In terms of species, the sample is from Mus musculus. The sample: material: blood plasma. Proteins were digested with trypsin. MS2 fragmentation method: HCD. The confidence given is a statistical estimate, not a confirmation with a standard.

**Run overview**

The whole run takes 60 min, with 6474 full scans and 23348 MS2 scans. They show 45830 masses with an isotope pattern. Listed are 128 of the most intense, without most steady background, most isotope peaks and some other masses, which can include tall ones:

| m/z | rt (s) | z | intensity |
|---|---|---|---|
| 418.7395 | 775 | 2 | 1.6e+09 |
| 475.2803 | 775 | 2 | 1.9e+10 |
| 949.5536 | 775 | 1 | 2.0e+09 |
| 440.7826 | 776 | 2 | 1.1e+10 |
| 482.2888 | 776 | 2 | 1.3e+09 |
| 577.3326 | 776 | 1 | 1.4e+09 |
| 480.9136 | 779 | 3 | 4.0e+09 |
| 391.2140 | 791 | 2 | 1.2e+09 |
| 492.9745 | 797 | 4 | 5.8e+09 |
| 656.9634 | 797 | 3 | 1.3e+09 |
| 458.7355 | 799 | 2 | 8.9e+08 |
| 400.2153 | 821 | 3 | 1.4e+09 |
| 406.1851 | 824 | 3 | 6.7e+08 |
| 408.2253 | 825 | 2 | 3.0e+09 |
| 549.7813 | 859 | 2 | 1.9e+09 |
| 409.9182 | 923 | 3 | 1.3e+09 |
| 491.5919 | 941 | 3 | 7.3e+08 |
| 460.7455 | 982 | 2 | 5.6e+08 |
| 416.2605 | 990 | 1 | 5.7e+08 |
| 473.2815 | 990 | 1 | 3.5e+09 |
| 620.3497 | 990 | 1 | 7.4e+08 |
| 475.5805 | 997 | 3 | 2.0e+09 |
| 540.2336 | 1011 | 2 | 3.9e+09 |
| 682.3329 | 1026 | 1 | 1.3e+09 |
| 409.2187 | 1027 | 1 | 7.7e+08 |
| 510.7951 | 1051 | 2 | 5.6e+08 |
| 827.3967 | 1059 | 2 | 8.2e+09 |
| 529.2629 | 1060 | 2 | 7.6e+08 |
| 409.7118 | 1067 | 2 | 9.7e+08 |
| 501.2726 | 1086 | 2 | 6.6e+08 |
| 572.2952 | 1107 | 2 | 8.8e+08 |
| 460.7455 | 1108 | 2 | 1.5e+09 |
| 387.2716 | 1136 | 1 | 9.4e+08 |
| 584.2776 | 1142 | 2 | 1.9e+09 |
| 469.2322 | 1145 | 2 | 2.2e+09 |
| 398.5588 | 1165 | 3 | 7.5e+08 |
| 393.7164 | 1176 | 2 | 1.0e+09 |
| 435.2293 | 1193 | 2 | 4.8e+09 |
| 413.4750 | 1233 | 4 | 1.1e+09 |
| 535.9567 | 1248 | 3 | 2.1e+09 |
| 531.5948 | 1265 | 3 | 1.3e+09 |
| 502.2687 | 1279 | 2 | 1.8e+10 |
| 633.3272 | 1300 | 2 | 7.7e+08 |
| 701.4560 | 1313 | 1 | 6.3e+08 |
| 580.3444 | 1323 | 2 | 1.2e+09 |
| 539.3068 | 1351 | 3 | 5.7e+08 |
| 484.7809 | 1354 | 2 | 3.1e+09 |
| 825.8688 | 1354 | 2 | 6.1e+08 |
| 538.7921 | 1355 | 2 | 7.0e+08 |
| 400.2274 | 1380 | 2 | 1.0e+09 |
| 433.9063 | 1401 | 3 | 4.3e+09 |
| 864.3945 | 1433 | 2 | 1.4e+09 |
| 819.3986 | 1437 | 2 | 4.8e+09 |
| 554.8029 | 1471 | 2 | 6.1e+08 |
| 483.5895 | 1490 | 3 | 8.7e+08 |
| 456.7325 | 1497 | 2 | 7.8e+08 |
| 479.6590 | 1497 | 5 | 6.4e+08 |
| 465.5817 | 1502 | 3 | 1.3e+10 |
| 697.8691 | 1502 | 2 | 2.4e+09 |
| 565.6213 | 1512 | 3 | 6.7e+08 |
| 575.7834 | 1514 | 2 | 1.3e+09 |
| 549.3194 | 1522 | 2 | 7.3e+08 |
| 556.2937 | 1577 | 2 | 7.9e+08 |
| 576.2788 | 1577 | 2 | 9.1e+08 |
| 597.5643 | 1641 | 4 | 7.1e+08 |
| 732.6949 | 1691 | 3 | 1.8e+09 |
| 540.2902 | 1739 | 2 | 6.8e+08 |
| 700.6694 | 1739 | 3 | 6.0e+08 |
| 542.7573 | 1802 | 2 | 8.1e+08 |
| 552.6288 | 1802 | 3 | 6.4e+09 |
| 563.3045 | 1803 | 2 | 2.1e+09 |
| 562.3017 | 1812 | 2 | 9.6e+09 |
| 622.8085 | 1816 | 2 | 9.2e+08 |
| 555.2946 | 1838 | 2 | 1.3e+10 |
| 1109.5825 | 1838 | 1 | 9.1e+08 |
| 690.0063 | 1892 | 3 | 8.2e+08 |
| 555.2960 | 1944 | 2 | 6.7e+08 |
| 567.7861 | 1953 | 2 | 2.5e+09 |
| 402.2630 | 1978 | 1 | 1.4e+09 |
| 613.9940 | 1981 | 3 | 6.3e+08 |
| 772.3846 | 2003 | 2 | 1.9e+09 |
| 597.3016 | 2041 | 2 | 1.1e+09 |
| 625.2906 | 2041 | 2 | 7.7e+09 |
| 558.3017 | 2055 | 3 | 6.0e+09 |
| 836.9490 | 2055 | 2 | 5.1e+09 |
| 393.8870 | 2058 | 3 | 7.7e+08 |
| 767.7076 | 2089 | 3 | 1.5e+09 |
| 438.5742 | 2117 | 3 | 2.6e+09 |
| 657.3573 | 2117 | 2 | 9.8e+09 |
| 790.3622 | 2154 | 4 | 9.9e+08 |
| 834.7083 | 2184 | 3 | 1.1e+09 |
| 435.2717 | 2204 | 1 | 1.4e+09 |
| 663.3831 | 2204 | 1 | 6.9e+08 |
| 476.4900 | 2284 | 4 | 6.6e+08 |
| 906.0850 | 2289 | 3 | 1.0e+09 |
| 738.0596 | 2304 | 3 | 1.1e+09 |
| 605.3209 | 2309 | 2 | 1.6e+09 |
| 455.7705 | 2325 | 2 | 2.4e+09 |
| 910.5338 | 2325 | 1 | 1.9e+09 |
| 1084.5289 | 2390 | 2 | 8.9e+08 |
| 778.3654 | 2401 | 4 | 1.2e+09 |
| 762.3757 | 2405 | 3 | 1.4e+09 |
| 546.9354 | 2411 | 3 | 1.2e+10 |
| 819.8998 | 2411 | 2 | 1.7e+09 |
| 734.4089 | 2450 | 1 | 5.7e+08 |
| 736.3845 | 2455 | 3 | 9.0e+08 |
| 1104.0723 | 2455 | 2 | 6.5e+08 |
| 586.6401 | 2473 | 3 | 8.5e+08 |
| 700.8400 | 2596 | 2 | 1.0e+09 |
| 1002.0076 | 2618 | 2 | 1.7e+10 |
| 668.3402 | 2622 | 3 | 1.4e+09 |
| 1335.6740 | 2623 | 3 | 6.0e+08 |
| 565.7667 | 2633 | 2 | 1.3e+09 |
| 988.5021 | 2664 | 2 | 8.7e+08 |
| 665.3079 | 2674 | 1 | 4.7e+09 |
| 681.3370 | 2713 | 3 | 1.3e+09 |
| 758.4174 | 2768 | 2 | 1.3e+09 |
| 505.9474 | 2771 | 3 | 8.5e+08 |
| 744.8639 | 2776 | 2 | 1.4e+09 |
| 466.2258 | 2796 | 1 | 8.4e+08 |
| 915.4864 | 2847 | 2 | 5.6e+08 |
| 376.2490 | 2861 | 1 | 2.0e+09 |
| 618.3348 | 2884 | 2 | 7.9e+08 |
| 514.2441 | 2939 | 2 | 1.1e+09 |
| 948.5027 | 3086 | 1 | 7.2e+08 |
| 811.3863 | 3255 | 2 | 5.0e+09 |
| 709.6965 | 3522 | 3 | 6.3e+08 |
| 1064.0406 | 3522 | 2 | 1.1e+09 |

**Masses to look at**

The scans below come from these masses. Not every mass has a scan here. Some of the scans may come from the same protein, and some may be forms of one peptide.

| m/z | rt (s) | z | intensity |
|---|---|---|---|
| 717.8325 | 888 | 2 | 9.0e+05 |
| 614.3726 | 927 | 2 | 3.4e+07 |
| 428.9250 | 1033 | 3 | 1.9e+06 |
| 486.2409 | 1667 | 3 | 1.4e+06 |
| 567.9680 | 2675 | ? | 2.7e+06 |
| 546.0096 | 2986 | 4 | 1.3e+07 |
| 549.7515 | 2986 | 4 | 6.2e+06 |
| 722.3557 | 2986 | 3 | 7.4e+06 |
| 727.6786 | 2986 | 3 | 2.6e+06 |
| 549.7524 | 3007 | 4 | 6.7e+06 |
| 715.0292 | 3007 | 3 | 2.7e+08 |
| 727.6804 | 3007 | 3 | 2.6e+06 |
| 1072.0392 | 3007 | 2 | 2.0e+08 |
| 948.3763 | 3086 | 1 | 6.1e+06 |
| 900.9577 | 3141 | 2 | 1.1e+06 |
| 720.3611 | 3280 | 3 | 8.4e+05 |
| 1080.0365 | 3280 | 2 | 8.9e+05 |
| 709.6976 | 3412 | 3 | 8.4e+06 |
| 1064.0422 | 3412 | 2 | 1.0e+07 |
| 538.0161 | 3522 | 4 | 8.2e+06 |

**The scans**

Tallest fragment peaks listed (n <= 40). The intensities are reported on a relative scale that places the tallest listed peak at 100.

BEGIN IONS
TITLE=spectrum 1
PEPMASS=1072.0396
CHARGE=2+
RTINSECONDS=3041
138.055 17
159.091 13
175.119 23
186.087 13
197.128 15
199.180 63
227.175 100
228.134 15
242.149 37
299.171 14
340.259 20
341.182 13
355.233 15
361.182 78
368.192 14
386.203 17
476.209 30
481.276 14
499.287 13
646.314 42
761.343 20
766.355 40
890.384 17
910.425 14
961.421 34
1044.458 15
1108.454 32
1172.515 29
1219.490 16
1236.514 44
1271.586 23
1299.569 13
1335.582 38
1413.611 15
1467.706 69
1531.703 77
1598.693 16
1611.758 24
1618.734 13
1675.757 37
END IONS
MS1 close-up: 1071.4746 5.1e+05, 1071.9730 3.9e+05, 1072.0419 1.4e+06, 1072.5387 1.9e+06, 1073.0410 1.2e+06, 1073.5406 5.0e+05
Proposed peptides:
- IILQGSPVVQM[Oxidation]AEDAVDGER (99%)
Peak assignments:
175.12 y1
186.09 int(QG)
197.13 int(PV)
199.18 a2
227.18 b2
228.13 int(VQ)
242.15 int(LQ)
299.17 int(LQG)
340.26 b3
341.18 int(GSPV)
355.23 int(ILQ)
361.18 y3
386.20 int(LQGS)
476.21 y4
646.31 y6
761.34 y7
766.36 y14^2
890.38 y8
961.42 y9
1044.46 y10-CH4SO
1108.45 y10
1172.52 y11-CH4SO
1219.49 y11-NH3
1236.51 y11
1271.59 y12-CH4SO
1335.58 y12
1467.71 y14-CH4SO
1531.70 y14
1611.76 y16-CH4SO
1618.73 y15
1675.76 y16

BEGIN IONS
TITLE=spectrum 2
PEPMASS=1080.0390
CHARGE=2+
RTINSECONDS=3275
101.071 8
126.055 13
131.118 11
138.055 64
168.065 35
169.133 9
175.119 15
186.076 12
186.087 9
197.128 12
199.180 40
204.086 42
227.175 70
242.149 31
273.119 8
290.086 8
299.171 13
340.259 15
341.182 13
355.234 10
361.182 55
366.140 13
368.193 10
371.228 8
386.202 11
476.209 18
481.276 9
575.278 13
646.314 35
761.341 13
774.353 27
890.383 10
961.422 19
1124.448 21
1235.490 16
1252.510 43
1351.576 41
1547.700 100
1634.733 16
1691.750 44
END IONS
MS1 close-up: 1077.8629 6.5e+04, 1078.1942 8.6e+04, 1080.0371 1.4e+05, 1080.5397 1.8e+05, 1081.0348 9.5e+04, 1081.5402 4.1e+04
Relative to scan 1, this peptide measures about 16.00 Da heavier. Recurring here: scan 1's b3, y1, y3, y4, y6, y7, y8 and y9. Shifted by that mass, divided by the ion's charge: that scan's y10 to 1124.45, y11 to 1252.51, y12 to 1351.58, y14 to 1547.70, y14^2 to 774.35.
Proposed peptides:
- IILQGSPVVQM[Dioxidation]AEDAVDGER (90%)
Peak assignments:
101.07 Imm-Q
169.13 int(PV-CO)
175.12 y1
186.09 int(QG)
197.13 int(PV)
199.18 a2
227.18 b2
242.15 int(LQ)
273.12 int(QGS)
299.17 int(LQG)
340.26 b3
341.18 int(GSPV)
355.23 int(ILQ)
361.18 y3
386.20 int(LQGS)
476.21 y4
575.28 y5
646.31 y6
761.34 y7
774.35 y14^2
890.38 y8
961.42 y9
1124.45 y10
1235.49 y11-NH3
1252.51 y11
1351.58 y12
1547.70 y14
1634.73 y15
1691.75 y16

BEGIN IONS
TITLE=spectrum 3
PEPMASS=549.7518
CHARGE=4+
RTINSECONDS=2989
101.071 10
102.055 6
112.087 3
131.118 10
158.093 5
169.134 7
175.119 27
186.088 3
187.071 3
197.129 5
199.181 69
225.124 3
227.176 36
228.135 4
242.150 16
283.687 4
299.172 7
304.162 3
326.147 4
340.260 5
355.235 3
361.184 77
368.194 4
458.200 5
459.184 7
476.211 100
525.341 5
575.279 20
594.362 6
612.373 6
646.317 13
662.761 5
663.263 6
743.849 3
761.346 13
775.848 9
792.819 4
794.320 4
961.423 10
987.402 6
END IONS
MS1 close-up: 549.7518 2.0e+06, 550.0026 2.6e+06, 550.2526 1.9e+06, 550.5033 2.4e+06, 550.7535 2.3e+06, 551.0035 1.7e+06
Compared with scan 1, the neutral mass is about 52.91 Da heavier. Recurring here: that scan's b2, b3, y1, y3, y4, y6 and y7. Moved by the same mass, divided by the ion's charge: that scan's y14^2 to 792.82.
Proposed peptides:
- IILQGSPVVQM[Oxidation]AEDAVDGER with an iron(III) ion in place of three protons (+52.911 Da) (unlocalised) (80%)
- IILQGSP[Oxidation]VVQMAEDAVDGER and an iron(III) ion in place of three protons (+52.911 Da), position not fixed by the fragments (5%)
Peak assignments under the best match:
101.07 Imm-Q
102.06 Imm-E
112.09 Imm-R-NH3
158.09 y1-NH3
169.13 int(PV-CO)
175.12 y1
186.09 int(QG)
187.07 int(DA)
197.13 int(PV)
199.18 a2
227.18 b2
228.14 int(VQ)
242.15 int(LQ)
299.17 int(LQG)
304.16 y2
340.26 b3
355.24 int(ILQ)
361.18 y3
458.20 y4-H2O
459.18 y4-NH3
476.21 y4
525.34 b5
575.28 y5
594.36 b6-H2O
612.37 b6
646.32 y6
761.35 y7
792.82 y14^2

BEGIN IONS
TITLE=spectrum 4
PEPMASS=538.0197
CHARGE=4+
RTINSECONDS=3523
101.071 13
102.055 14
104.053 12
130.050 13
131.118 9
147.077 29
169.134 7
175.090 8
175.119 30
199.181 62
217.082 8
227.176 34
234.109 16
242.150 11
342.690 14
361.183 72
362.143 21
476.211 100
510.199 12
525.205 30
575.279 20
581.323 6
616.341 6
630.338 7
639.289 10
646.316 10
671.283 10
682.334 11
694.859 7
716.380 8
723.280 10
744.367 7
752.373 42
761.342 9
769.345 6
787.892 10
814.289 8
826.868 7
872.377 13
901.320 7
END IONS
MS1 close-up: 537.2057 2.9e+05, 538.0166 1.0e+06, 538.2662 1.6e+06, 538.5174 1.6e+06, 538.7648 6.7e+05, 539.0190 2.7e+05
Proposed peptides:
- IILQGSPVVQMAEDAVDGER, carrying a sodium ion in place of a proton (+21.982 Da) at an undetermined site (40%)
Peak assignments:
101.07 Imm-Q
102.06 Imm-E
104.05 Imm-M
175.12 y1
199.18 a2
227.18 b2
242.15 int(LQ)
361.18 y3
476.21 y4
575.28 y5
646.32 y6
671.28 y12^2
761.34 y7
769.35 y14^2

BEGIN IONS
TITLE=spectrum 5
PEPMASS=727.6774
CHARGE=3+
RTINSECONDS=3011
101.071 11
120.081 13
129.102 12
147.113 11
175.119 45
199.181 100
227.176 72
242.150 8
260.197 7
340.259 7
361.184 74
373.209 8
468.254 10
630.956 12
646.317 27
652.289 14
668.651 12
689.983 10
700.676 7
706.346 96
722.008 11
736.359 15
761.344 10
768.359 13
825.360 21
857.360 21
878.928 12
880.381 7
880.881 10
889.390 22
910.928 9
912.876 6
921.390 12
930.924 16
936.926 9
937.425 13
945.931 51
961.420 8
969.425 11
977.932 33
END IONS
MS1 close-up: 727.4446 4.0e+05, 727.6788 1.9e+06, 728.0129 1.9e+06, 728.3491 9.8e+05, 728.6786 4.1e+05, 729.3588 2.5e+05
Proposed peptides:
- IILQGSPVVQM[Oxidation]AEDAVDGER plus a calcium ion in place of two protons (+37.947 Da), site not determined (40%)
Peak assignments:
101.07 Imm-Q
175.12 y1
199.18 a2
227.18 b2
242.15 int(LQ)
340.26 b3
361.18 y3
646.32 y6
652.29 y18^3
689.98 y19^3
706.35 p-CH4SO^3
722.01 p-NH3^3
761.34 y7
825.36 y16-CH4SO^2
857.36 y16^2
889.39 y17-CH4SO^2
912.88 y17-NH3^2
921.39 y17^2
945.93 y18-CH4SO^2
969.43 y18-NH3^2
977.93 y18^2

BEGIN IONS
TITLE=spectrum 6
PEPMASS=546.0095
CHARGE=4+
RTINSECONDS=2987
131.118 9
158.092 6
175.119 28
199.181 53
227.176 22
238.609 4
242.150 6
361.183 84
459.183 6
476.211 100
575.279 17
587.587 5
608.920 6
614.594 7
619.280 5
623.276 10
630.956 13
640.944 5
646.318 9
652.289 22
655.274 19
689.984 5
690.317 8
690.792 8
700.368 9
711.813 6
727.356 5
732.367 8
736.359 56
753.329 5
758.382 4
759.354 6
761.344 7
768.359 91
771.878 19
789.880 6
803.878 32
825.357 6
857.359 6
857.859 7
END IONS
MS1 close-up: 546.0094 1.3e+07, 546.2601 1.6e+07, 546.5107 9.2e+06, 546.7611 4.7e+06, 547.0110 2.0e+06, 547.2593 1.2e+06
Proposed peptides:
- IILQGSPVVQM[Oxidation]AEDAVDGER and a calcium ion in place of two protons (+37.947 Da), position not fixed by the fragments (35%)
Peak assignments:
158.09 y1-NH3
175.12 y1
199.18 a2
227.18 b2
238.61 y4^2
242.15 int(LQ)
361.18 y3
459.18 y4-NH3
476.21 y4
575.28 y5
646.32 y6
761.34 y7
825.36 y16-CH4SO^2
857.36 y16^2
857.86 y16^2 iso1

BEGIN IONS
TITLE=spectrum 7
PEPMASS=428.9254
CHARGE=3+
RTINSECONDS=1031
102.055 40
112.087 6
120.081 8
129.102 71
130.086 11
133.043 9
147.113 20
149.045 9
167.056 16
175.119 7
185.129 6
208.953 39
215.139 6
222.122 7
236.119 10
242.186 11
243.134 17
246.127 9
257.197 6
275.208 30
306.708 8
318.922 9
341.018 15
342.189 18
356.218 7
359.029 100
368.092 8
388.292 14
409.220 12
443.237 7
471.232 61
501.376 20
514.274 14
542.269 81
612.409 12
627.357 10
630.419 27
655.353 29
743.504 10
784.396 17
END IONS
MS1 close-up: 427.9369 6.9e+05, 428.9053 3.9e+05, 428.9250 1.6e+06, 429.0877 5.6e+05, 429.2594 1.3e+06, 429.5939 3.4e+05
Proposed peptides:
- [Carbamidomethyl]-RQEALELIKK (70%)
Peak assignments:
102.06 Imm-E
112.09 Imm-R-NH3
129.10 y1-H2O
130.09 y1-NH3
147.11 y1
185.13 int(AL)
215.14 int(LE-CO)
236.12 b3^2
242.19 int(IK)
243.13 int(LE)
257.20 y2-H2O
275.21 y2
306.71 y5-H2O^2
342.19 b2
356.22 int(LEL)
388.29 y3
443.24 a3
471.23 b3
501.38 y4
514.27 a4
542.27 b4
612.41 y5-H2O
627.36 a5
630.42 y5
655.35 b5
743.50 y6
784.40 b6

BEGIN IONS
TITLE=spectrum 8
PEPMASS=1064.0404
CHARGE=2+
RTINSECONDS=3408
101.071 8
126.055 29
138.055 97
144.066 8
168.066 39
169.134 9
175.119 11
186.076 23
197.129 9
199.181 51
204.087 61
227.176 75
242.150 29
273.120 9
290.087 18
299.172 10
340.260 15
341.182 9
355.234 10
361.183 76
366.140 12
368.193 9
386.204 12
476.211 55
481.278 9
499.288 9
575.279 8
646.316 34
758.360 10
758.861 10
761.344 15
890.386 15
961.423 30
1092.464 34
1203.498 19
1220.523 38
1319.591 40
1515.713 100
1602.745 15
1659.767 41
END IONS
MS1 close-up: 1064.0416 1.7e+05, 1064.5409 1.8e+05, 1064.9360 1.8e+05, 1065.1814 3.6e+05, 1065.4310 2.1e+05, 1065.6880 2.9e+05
Against scan 1, the neutral mass is about 16.00 Da lighter. Shared peaks include that scan's b3, y1, y3, y4, y6, y7, y8 and y9. Moved by the same mass, divided by the ion's charge: scan 1's y10 to 1092.46, y11 to 1220.52, y12 to 1319.59, y14 to 1515.71, y14^2 to 758.36.
Proposed peptides:
- IILQGSPVVQMAEDAVDGER (99%)
Peak assignments:
101.07 Imm-Q
169.13 int(PV-CO)
175.12 y1
197.13 int(PV)
199.18 a2
227.18 b2
242.15 int(LQ)
273.12 int(QGS)
299.17 int(LQG)
340.26 b3
341.18 int(GSPV)
355.23 int(ILQ)
361.18 y3
386.20 int(LQGS)
476.21 y4
575.28 y5
646.32 y6
758.36 y14^2
758.86 y14^2 iso1
761.34 y7
890.39 y8
961.42 y9
1092.46 y10
1203.50 y11-NH3
1220.52 y11
1319.59 y12
1515.71 y14
1602.75 y15
1659.77 y16

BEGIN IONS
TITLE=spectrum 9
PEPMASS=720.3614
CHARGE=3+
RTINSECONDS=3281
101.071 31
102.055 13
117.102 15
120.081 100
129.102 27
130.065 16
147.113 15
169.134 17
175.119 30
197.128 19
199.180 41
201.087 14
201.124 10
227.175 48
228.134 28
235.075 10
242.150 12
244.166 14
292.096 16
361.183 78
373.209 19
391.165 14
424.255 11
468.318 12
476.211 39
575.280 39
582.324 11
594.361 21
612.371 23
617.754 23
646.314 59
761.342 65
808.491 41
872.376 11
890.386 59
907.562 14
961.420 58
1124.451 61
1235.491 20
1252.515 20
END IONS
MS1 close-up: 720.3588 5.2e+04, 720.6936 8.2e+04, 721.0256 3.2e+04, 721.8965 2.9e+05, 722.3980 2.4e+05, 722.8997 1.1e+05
The same neutral mass as scan 2, at another charge and at about the same time. Recurring here: that scan's y4, y5, y6, y7, y8, y9, y10 and y11.
Proposed peptides:
- IILQGSPVVQM[Dioxidation]AEDAVDGER (90%)
Peak assignments:
101.07 Imm-Q
102.06 Imm-E
169.13 int(PV-CO)
175.12 y1
197.13 int(PV)
199.18 a2
201.09 int(AE)
227.18 b2
228.13 int(VQ)
235.08 int(M[Dioxidation]A)
242.15 int(LQ)
292.10 int(QM[Dioxidation])
361.18 y3
391.17 int(VQM[Dioxidation])
424.26 int(PVVQ)
468.32 b4
476.21 y4
575.28 y5
594.36 b6-H2O
612.37 b6
617.75 y11-H2O^2
646.31 y6
761.34 y7
808.49 b8
872.38 y8-H2O
890.39 y8
907.56 b9
961.42 y9
1124.45 y10
1235.49 y11-NH3
1252.52 y11

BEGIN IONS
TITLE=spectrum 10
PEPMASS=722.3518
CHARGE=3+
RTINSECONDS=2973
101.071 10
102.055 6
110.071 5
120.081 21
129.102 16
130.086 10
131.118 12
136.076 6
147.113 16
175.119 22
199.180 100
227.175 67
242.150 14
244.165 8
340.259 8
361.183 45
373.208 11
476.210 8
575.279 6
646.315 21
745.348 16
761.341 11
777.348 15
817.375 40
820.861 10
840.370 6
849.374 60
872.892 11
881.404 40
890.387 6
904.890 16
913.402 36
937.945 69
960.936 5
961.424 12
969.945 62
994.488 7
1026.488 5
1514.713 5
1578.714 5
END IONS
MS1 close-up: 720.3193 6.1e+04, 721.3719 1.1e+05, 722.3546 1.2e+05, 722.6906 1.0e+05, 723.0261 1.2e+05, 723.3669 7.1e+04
Against scan 8, the neutral mass is about 37.97 Da heavier. Recurring here: scan 8's b2, b3, y1, y3, y4, y5, y6 and y7.
Proposed peptides:
- IILQGSPVVQMAEDAVDGER and a potassium ion in place of a proton (+37.956 Da), position not fixed by the fragments (90%)
Peak assignments:
101.07 Imm-Q
102.06 Imm-E
175.12 y1
199.18 a2
227.18 b2
242.15 int(LQ)
340.26 b3
361.18 y3
476.21 y4
575.28 y5
646.32 y6
761.34 y7
960.94 y18-H2O^2
961.42 y18-NH3^2

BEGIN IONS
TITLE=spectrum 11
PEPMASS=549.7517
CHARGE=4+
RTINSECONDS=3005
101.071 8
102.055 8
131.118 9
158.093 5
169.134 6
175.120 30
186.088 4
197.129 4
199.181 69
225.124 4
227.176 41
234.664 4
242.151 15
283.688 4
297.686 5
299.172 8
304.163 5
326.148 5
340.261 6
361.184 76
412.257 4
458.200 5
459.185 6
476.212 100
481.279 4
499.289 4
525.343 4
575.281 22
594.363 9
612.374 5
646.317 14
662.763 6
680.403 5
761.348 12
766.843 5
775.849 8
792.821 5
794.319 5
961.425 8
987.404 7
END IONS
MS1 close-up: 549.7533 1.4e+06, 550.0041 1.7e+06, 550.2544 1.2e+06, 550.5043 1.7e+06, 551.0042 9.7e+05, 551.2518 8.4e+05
Against scan 1, the neutral mass is about 52.91 Da heavier. The peaks in common include that scan's b2, b3, y1, y3, y4, y6 and y7. Shifted by that mass, divided by the ion's charge: that scan's y14^2 to 792.82.
Proposed peptides:
- IILQGSPVVQM[Oxidation]AEDAVDGER, carrying an iron(III) ion in place of three protons (+52.911 Da) at an undetermined site (80%)
- IILQGSP[Oxidation]VVQMAEDAVDGER with an iron(III) ion in place of three protons (+52.911 Da) (unlocalised) (10%)
Peak assignments under the best match:
101.07 Imm-Q
102.06 Imm-E
158.09 y1-NH3
169.13 int(PV-CO)
175.12 y1
186.09 int(QG)
197.13 int(PV)
199.18 a2
227.18 b2
242.15 int(LQ)
299.17 int(LQG)
304.16 y2
340.26 b3
361.18 y3
412.26 int(ILQG)
458.20 y4-H2O
459.19 y4-NH3
476.21 y4
525.34 b5
575.28 y5
594.36 b6-H2O
612.37 b6
646.32 y6
761.35 y7
792.82 y14^2

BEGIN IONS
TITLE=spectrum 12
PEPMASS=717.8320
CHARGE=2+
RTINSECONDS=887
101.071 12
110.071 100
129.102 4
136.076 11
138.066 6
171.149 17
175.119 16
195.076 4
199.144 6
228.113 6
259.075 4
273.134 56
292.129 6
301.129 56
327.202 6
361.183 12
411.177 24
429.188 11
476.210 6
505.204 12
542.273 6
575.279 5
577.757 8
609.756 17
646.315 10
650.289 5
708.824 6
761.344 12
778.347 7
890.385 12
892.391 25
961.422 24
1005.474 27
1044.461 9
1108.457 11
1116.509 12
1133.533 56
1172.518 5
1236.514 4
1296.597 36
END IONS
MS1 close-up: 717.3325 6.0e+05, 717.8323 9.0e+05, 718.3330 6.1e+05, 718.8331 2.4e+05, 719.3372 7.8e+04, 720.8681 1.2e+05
Relative to scan 1, the neutral mass is about 708.42 Da lighter. Recurring here: scan 1's y3, y4, y6, y7, y8, y9, y10 and y11.
Proposed peptides:
- VVQM[Oxidation]AEDAVDGER (99%)
Peak assignments:
101.07 Imm-Q
171.15 a2
175.12 y1
199.14 b2
327.20 b3
361.18 y3
476.21 y4
575.28 y5
609.76 y11-H2O^2
646.32 y6
708.82 p-H2O^2
761.34 y7
890.39 y8
961.42 y9
1044.46 y10-CH4SO
1108.46 y10
1172.52 y11-CH4SO
1236.51 y11

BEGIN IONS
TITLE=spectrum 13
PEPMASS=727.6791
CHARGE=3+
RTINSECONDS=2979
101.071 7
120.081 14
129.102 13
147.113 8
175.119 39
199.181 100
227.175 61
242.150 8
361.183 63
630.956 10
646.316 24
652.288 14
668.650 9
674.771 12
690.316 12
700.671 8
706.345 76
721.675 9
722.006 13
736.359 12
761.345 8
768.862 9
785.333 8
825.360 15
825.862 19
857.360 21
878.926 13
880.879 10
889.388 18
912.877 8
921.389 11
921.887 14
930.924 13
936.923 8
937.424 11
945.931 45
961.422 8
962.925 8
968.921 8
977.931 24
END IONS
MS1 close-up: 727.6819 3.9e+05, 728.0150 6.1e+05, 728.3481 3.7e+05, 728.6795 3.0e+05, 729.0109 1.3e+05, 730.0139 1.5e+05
Proposed peptides:
- IILQGSPVVQM[Oxidation]AEDAVDGER plus a potassium ion in place of a proton (+37.956 Da), site not determined (40%)
Peak assignments:
101.07 Imm-Q
175.12 y1
199.18 a2
227.18 b2
242.15 int(LQ)
361.18 y3
646.32 y6
652.29 y18^3
706.35 p-CH4SO^3
721.68 p-H2O^3
722.01 p-NH3^3
761.35 y7
785.33 y14^2
825.36 y16-CH4SO^2
825.86 y16-CH4SO^2 iso1
857.36 y16^2
889.39 y17-CH4SO^2
912.88 y17-NH3^2
921.39 y17^2
921.89 y17^2 iso1
945.93 y18-CH4SO^2
968.92 y18-H2O^2
977.93 y18^2

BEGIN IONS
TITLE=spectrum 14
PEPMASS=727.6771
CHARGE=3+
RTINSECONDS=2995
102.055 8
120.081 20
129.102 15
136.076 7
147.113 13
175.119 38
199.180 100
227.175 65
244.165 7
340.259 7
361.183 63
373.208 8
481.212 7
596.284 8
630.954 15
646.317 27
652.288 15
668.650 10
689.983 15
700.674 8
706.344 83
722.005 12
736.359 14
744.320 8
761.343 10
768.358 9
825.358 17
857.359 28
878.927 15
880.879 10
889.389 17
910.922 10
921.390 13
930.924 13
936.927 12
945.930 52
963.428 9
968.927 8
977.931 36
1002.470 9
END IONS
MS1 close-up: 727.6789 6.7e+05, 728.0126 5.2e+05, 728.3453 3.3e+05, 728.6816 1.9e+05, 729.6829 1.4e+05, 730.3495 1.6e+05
Proposed peptides:
- IILQGSPVVQM[Oxidation]AEDAVDGER with a calcium ion in place of two protons (+37.947 Da) (unlocalised) (40%)
Peak assignments:
102.06 Imm-E
175.12 y1
199.18 a2
227.18 b2
340.26 b3
361.18 y3
646.32 y6
652.29 y18^3
689.98 y19^3
706.34 p-CH4SO^3
722.01 p-NH3^3
744.32 y7-NH3
761.34 y7
825.36 y16-CH4SO^2
857.36 y16^2
889.39 y17-CH4SO^2
921.39 y17^2
945.93 y18-CH4SO^2
968.93 y18-H2O^2
977.93 y18^2

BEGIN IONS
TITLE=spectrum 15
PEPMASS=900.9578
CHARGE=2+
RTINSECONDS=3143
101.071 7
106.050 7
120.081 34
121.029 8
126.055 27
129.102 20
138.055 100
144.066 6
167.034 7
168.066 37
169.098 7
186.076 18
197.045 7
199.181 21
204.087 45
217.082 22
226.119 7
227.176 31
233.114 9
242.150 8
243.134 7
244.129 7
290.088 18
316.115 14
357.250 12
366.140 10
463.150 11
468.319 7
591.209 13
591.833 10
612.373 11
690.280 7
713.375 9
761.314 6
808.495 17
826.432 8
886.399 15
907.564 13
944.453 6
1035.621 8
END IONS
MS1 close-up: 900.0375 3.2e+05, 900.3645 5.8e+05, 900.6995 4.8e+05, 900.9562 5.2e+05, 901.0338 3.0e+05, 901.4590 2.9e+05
Against scan 9, this peptide measures about 358.16 Da lighter. Recurring here: scan 9's b2, b4, b6, b8 and b9.
Proposed peptides:
- IILQGSPVVQM[Oxidation]AEDAVD (90%)
Peak assignments:
101.07 Imm-Q
199.18 a2
227.18 b2
233.11 y2
468.32 b4
612.37 b6
808.50 b8
907.56 b9
1035.62 b10

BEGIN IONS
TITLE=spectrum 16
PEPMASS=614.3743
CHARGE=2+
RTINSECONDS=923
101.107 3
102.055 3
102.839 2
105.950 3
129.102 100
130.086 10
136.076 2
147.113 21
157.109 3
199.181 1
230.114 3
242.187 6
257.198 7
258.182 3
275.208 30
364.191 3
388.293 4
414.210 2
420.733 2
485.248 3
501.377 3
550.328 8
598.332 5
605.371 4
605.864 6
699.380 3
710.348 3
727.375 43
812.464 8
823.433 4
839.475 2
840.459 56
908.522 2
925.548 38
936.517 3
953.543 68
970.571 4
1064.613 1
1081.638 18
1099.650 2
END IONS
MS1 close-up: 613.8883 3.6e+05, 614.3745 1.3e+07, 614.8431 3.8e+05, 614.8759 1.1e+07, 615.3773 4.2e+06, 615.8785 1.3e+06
Proposed peptides:
- RQEALELIKK (99%)
Peak assignments:
101.11 Imm-K
102.06 Imm-E
129.10 y1-H2O
130.09 y1-NH3
147.11 y1
242.19 int(IK)
257.20 y2-H2O
258.18 y2-NH3
275.21 y2
364.19 b6^2
388.29 y3
414.21 b3
420.73 b7^2
485.25 b4
501.38 y4
598.33 b5
605.37 p-H2O^2
605.86 p-NH3^2
699.38 a6
710.35 b6-NH3
727.38 b6
812.46 a7
823.43 b7-NH3
840.46 b7
925.55 a8
936.52 b8-NH3
953.54 b8
1064.61 b9-NH3
1081.64 b9

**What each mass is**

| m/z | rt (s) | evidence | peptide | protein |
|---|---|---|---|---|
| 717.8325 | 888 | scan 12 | VVQM[Oxidation]AEDAVDGER | C3 |
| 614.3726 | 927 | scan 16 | RQEALELIKK | C3 |
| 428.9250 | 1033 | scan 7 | [Carbamidomethyl]-RQEALELIKK (uncertain) | C3, if the peptide is right |
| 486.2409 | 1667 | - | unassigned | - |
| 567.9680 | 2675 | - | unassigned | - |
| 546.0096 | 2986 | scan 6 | IILQGSPVVQM[Oxidation]AEDAVDGER plus a calcium ion in place of two protons (+37.947 Da), site not determined (only a guess) | C3, if the peptide is right |
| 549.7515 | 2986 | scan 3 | IILQGSPVVQM[Oxidation]AEDAVDGER + an iron(III) ion in place of three protons (+52.911 Da) (site open) (site uncertain) | C3 |
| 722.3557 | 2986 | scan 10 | IILQGSPVVQMAEDAVDGER plus a potassium ion in place of a proton (+37.956 Da), site not determined | C3 |
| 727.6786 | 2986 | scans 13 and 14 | IILQGSPVVQM[Oxidation]AEDAVDGER + a potassium ion in place of a proton (+37.956 Da) (site open) (only a guess) | C3, if the peptide is right |
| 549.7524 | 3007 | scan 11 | IILQGSPVVQM[Oxidation]AEDAVDGER plus an iron(III) ion in place of three protons (+52.911 Da), site not determined (site uncertain) | C3 |
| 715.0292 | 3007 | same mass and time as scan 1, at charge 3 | IILQGSPVVQM[Oxidation]AEDAVDGER | C3 |
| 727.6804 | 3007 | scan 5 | IILQGSPVVQM[Oxidation]AEDAVDGER, carrying a calcium ion in place of two protons (+37.947 Da) at an undetermined site (only a guess) | C3, if the peptide is right |
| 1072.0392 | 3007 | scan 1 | IILQGSPVVQM[Oxidation]AEDAVDGER | C3 |
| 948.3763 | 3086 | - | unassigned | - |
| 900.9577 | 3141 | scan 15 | IILQGSPVVQM[Oxidation]AEDAVD | C3 |
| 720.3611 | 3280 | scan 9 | IILQGSPVVQM[Dioxidation]AEDAVDGER | C3 |
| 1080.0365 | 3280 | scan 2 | IILQGSPVVQM[Dioxidation]AEDAVDGER | C3 |
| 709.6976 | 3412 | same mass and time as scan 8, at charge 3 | IILQGSPVVQMAEDAVDGER | C3 |
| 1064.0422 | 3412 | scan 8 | IILQGSPVVQMAEDAVDGER | C3 |
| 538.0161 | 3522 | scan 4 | IILQGSPVVQMAEDAVDGER with a sodium ion in place of a proton (+21.982 Da) (unlocalised) (only a guess) | C3, if the peptide is right |

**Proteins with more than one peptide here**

- Scans 1, 2, 3, 8, 9, 10, 11, 12, 15 and 16: 4 peptides of Complement C3 (C3, P01027). These scans cover residues 980-999 and 1042-1051 of its 1663 residues. Scans 4, 5, 6, 7, 13 and 14 may belong here too.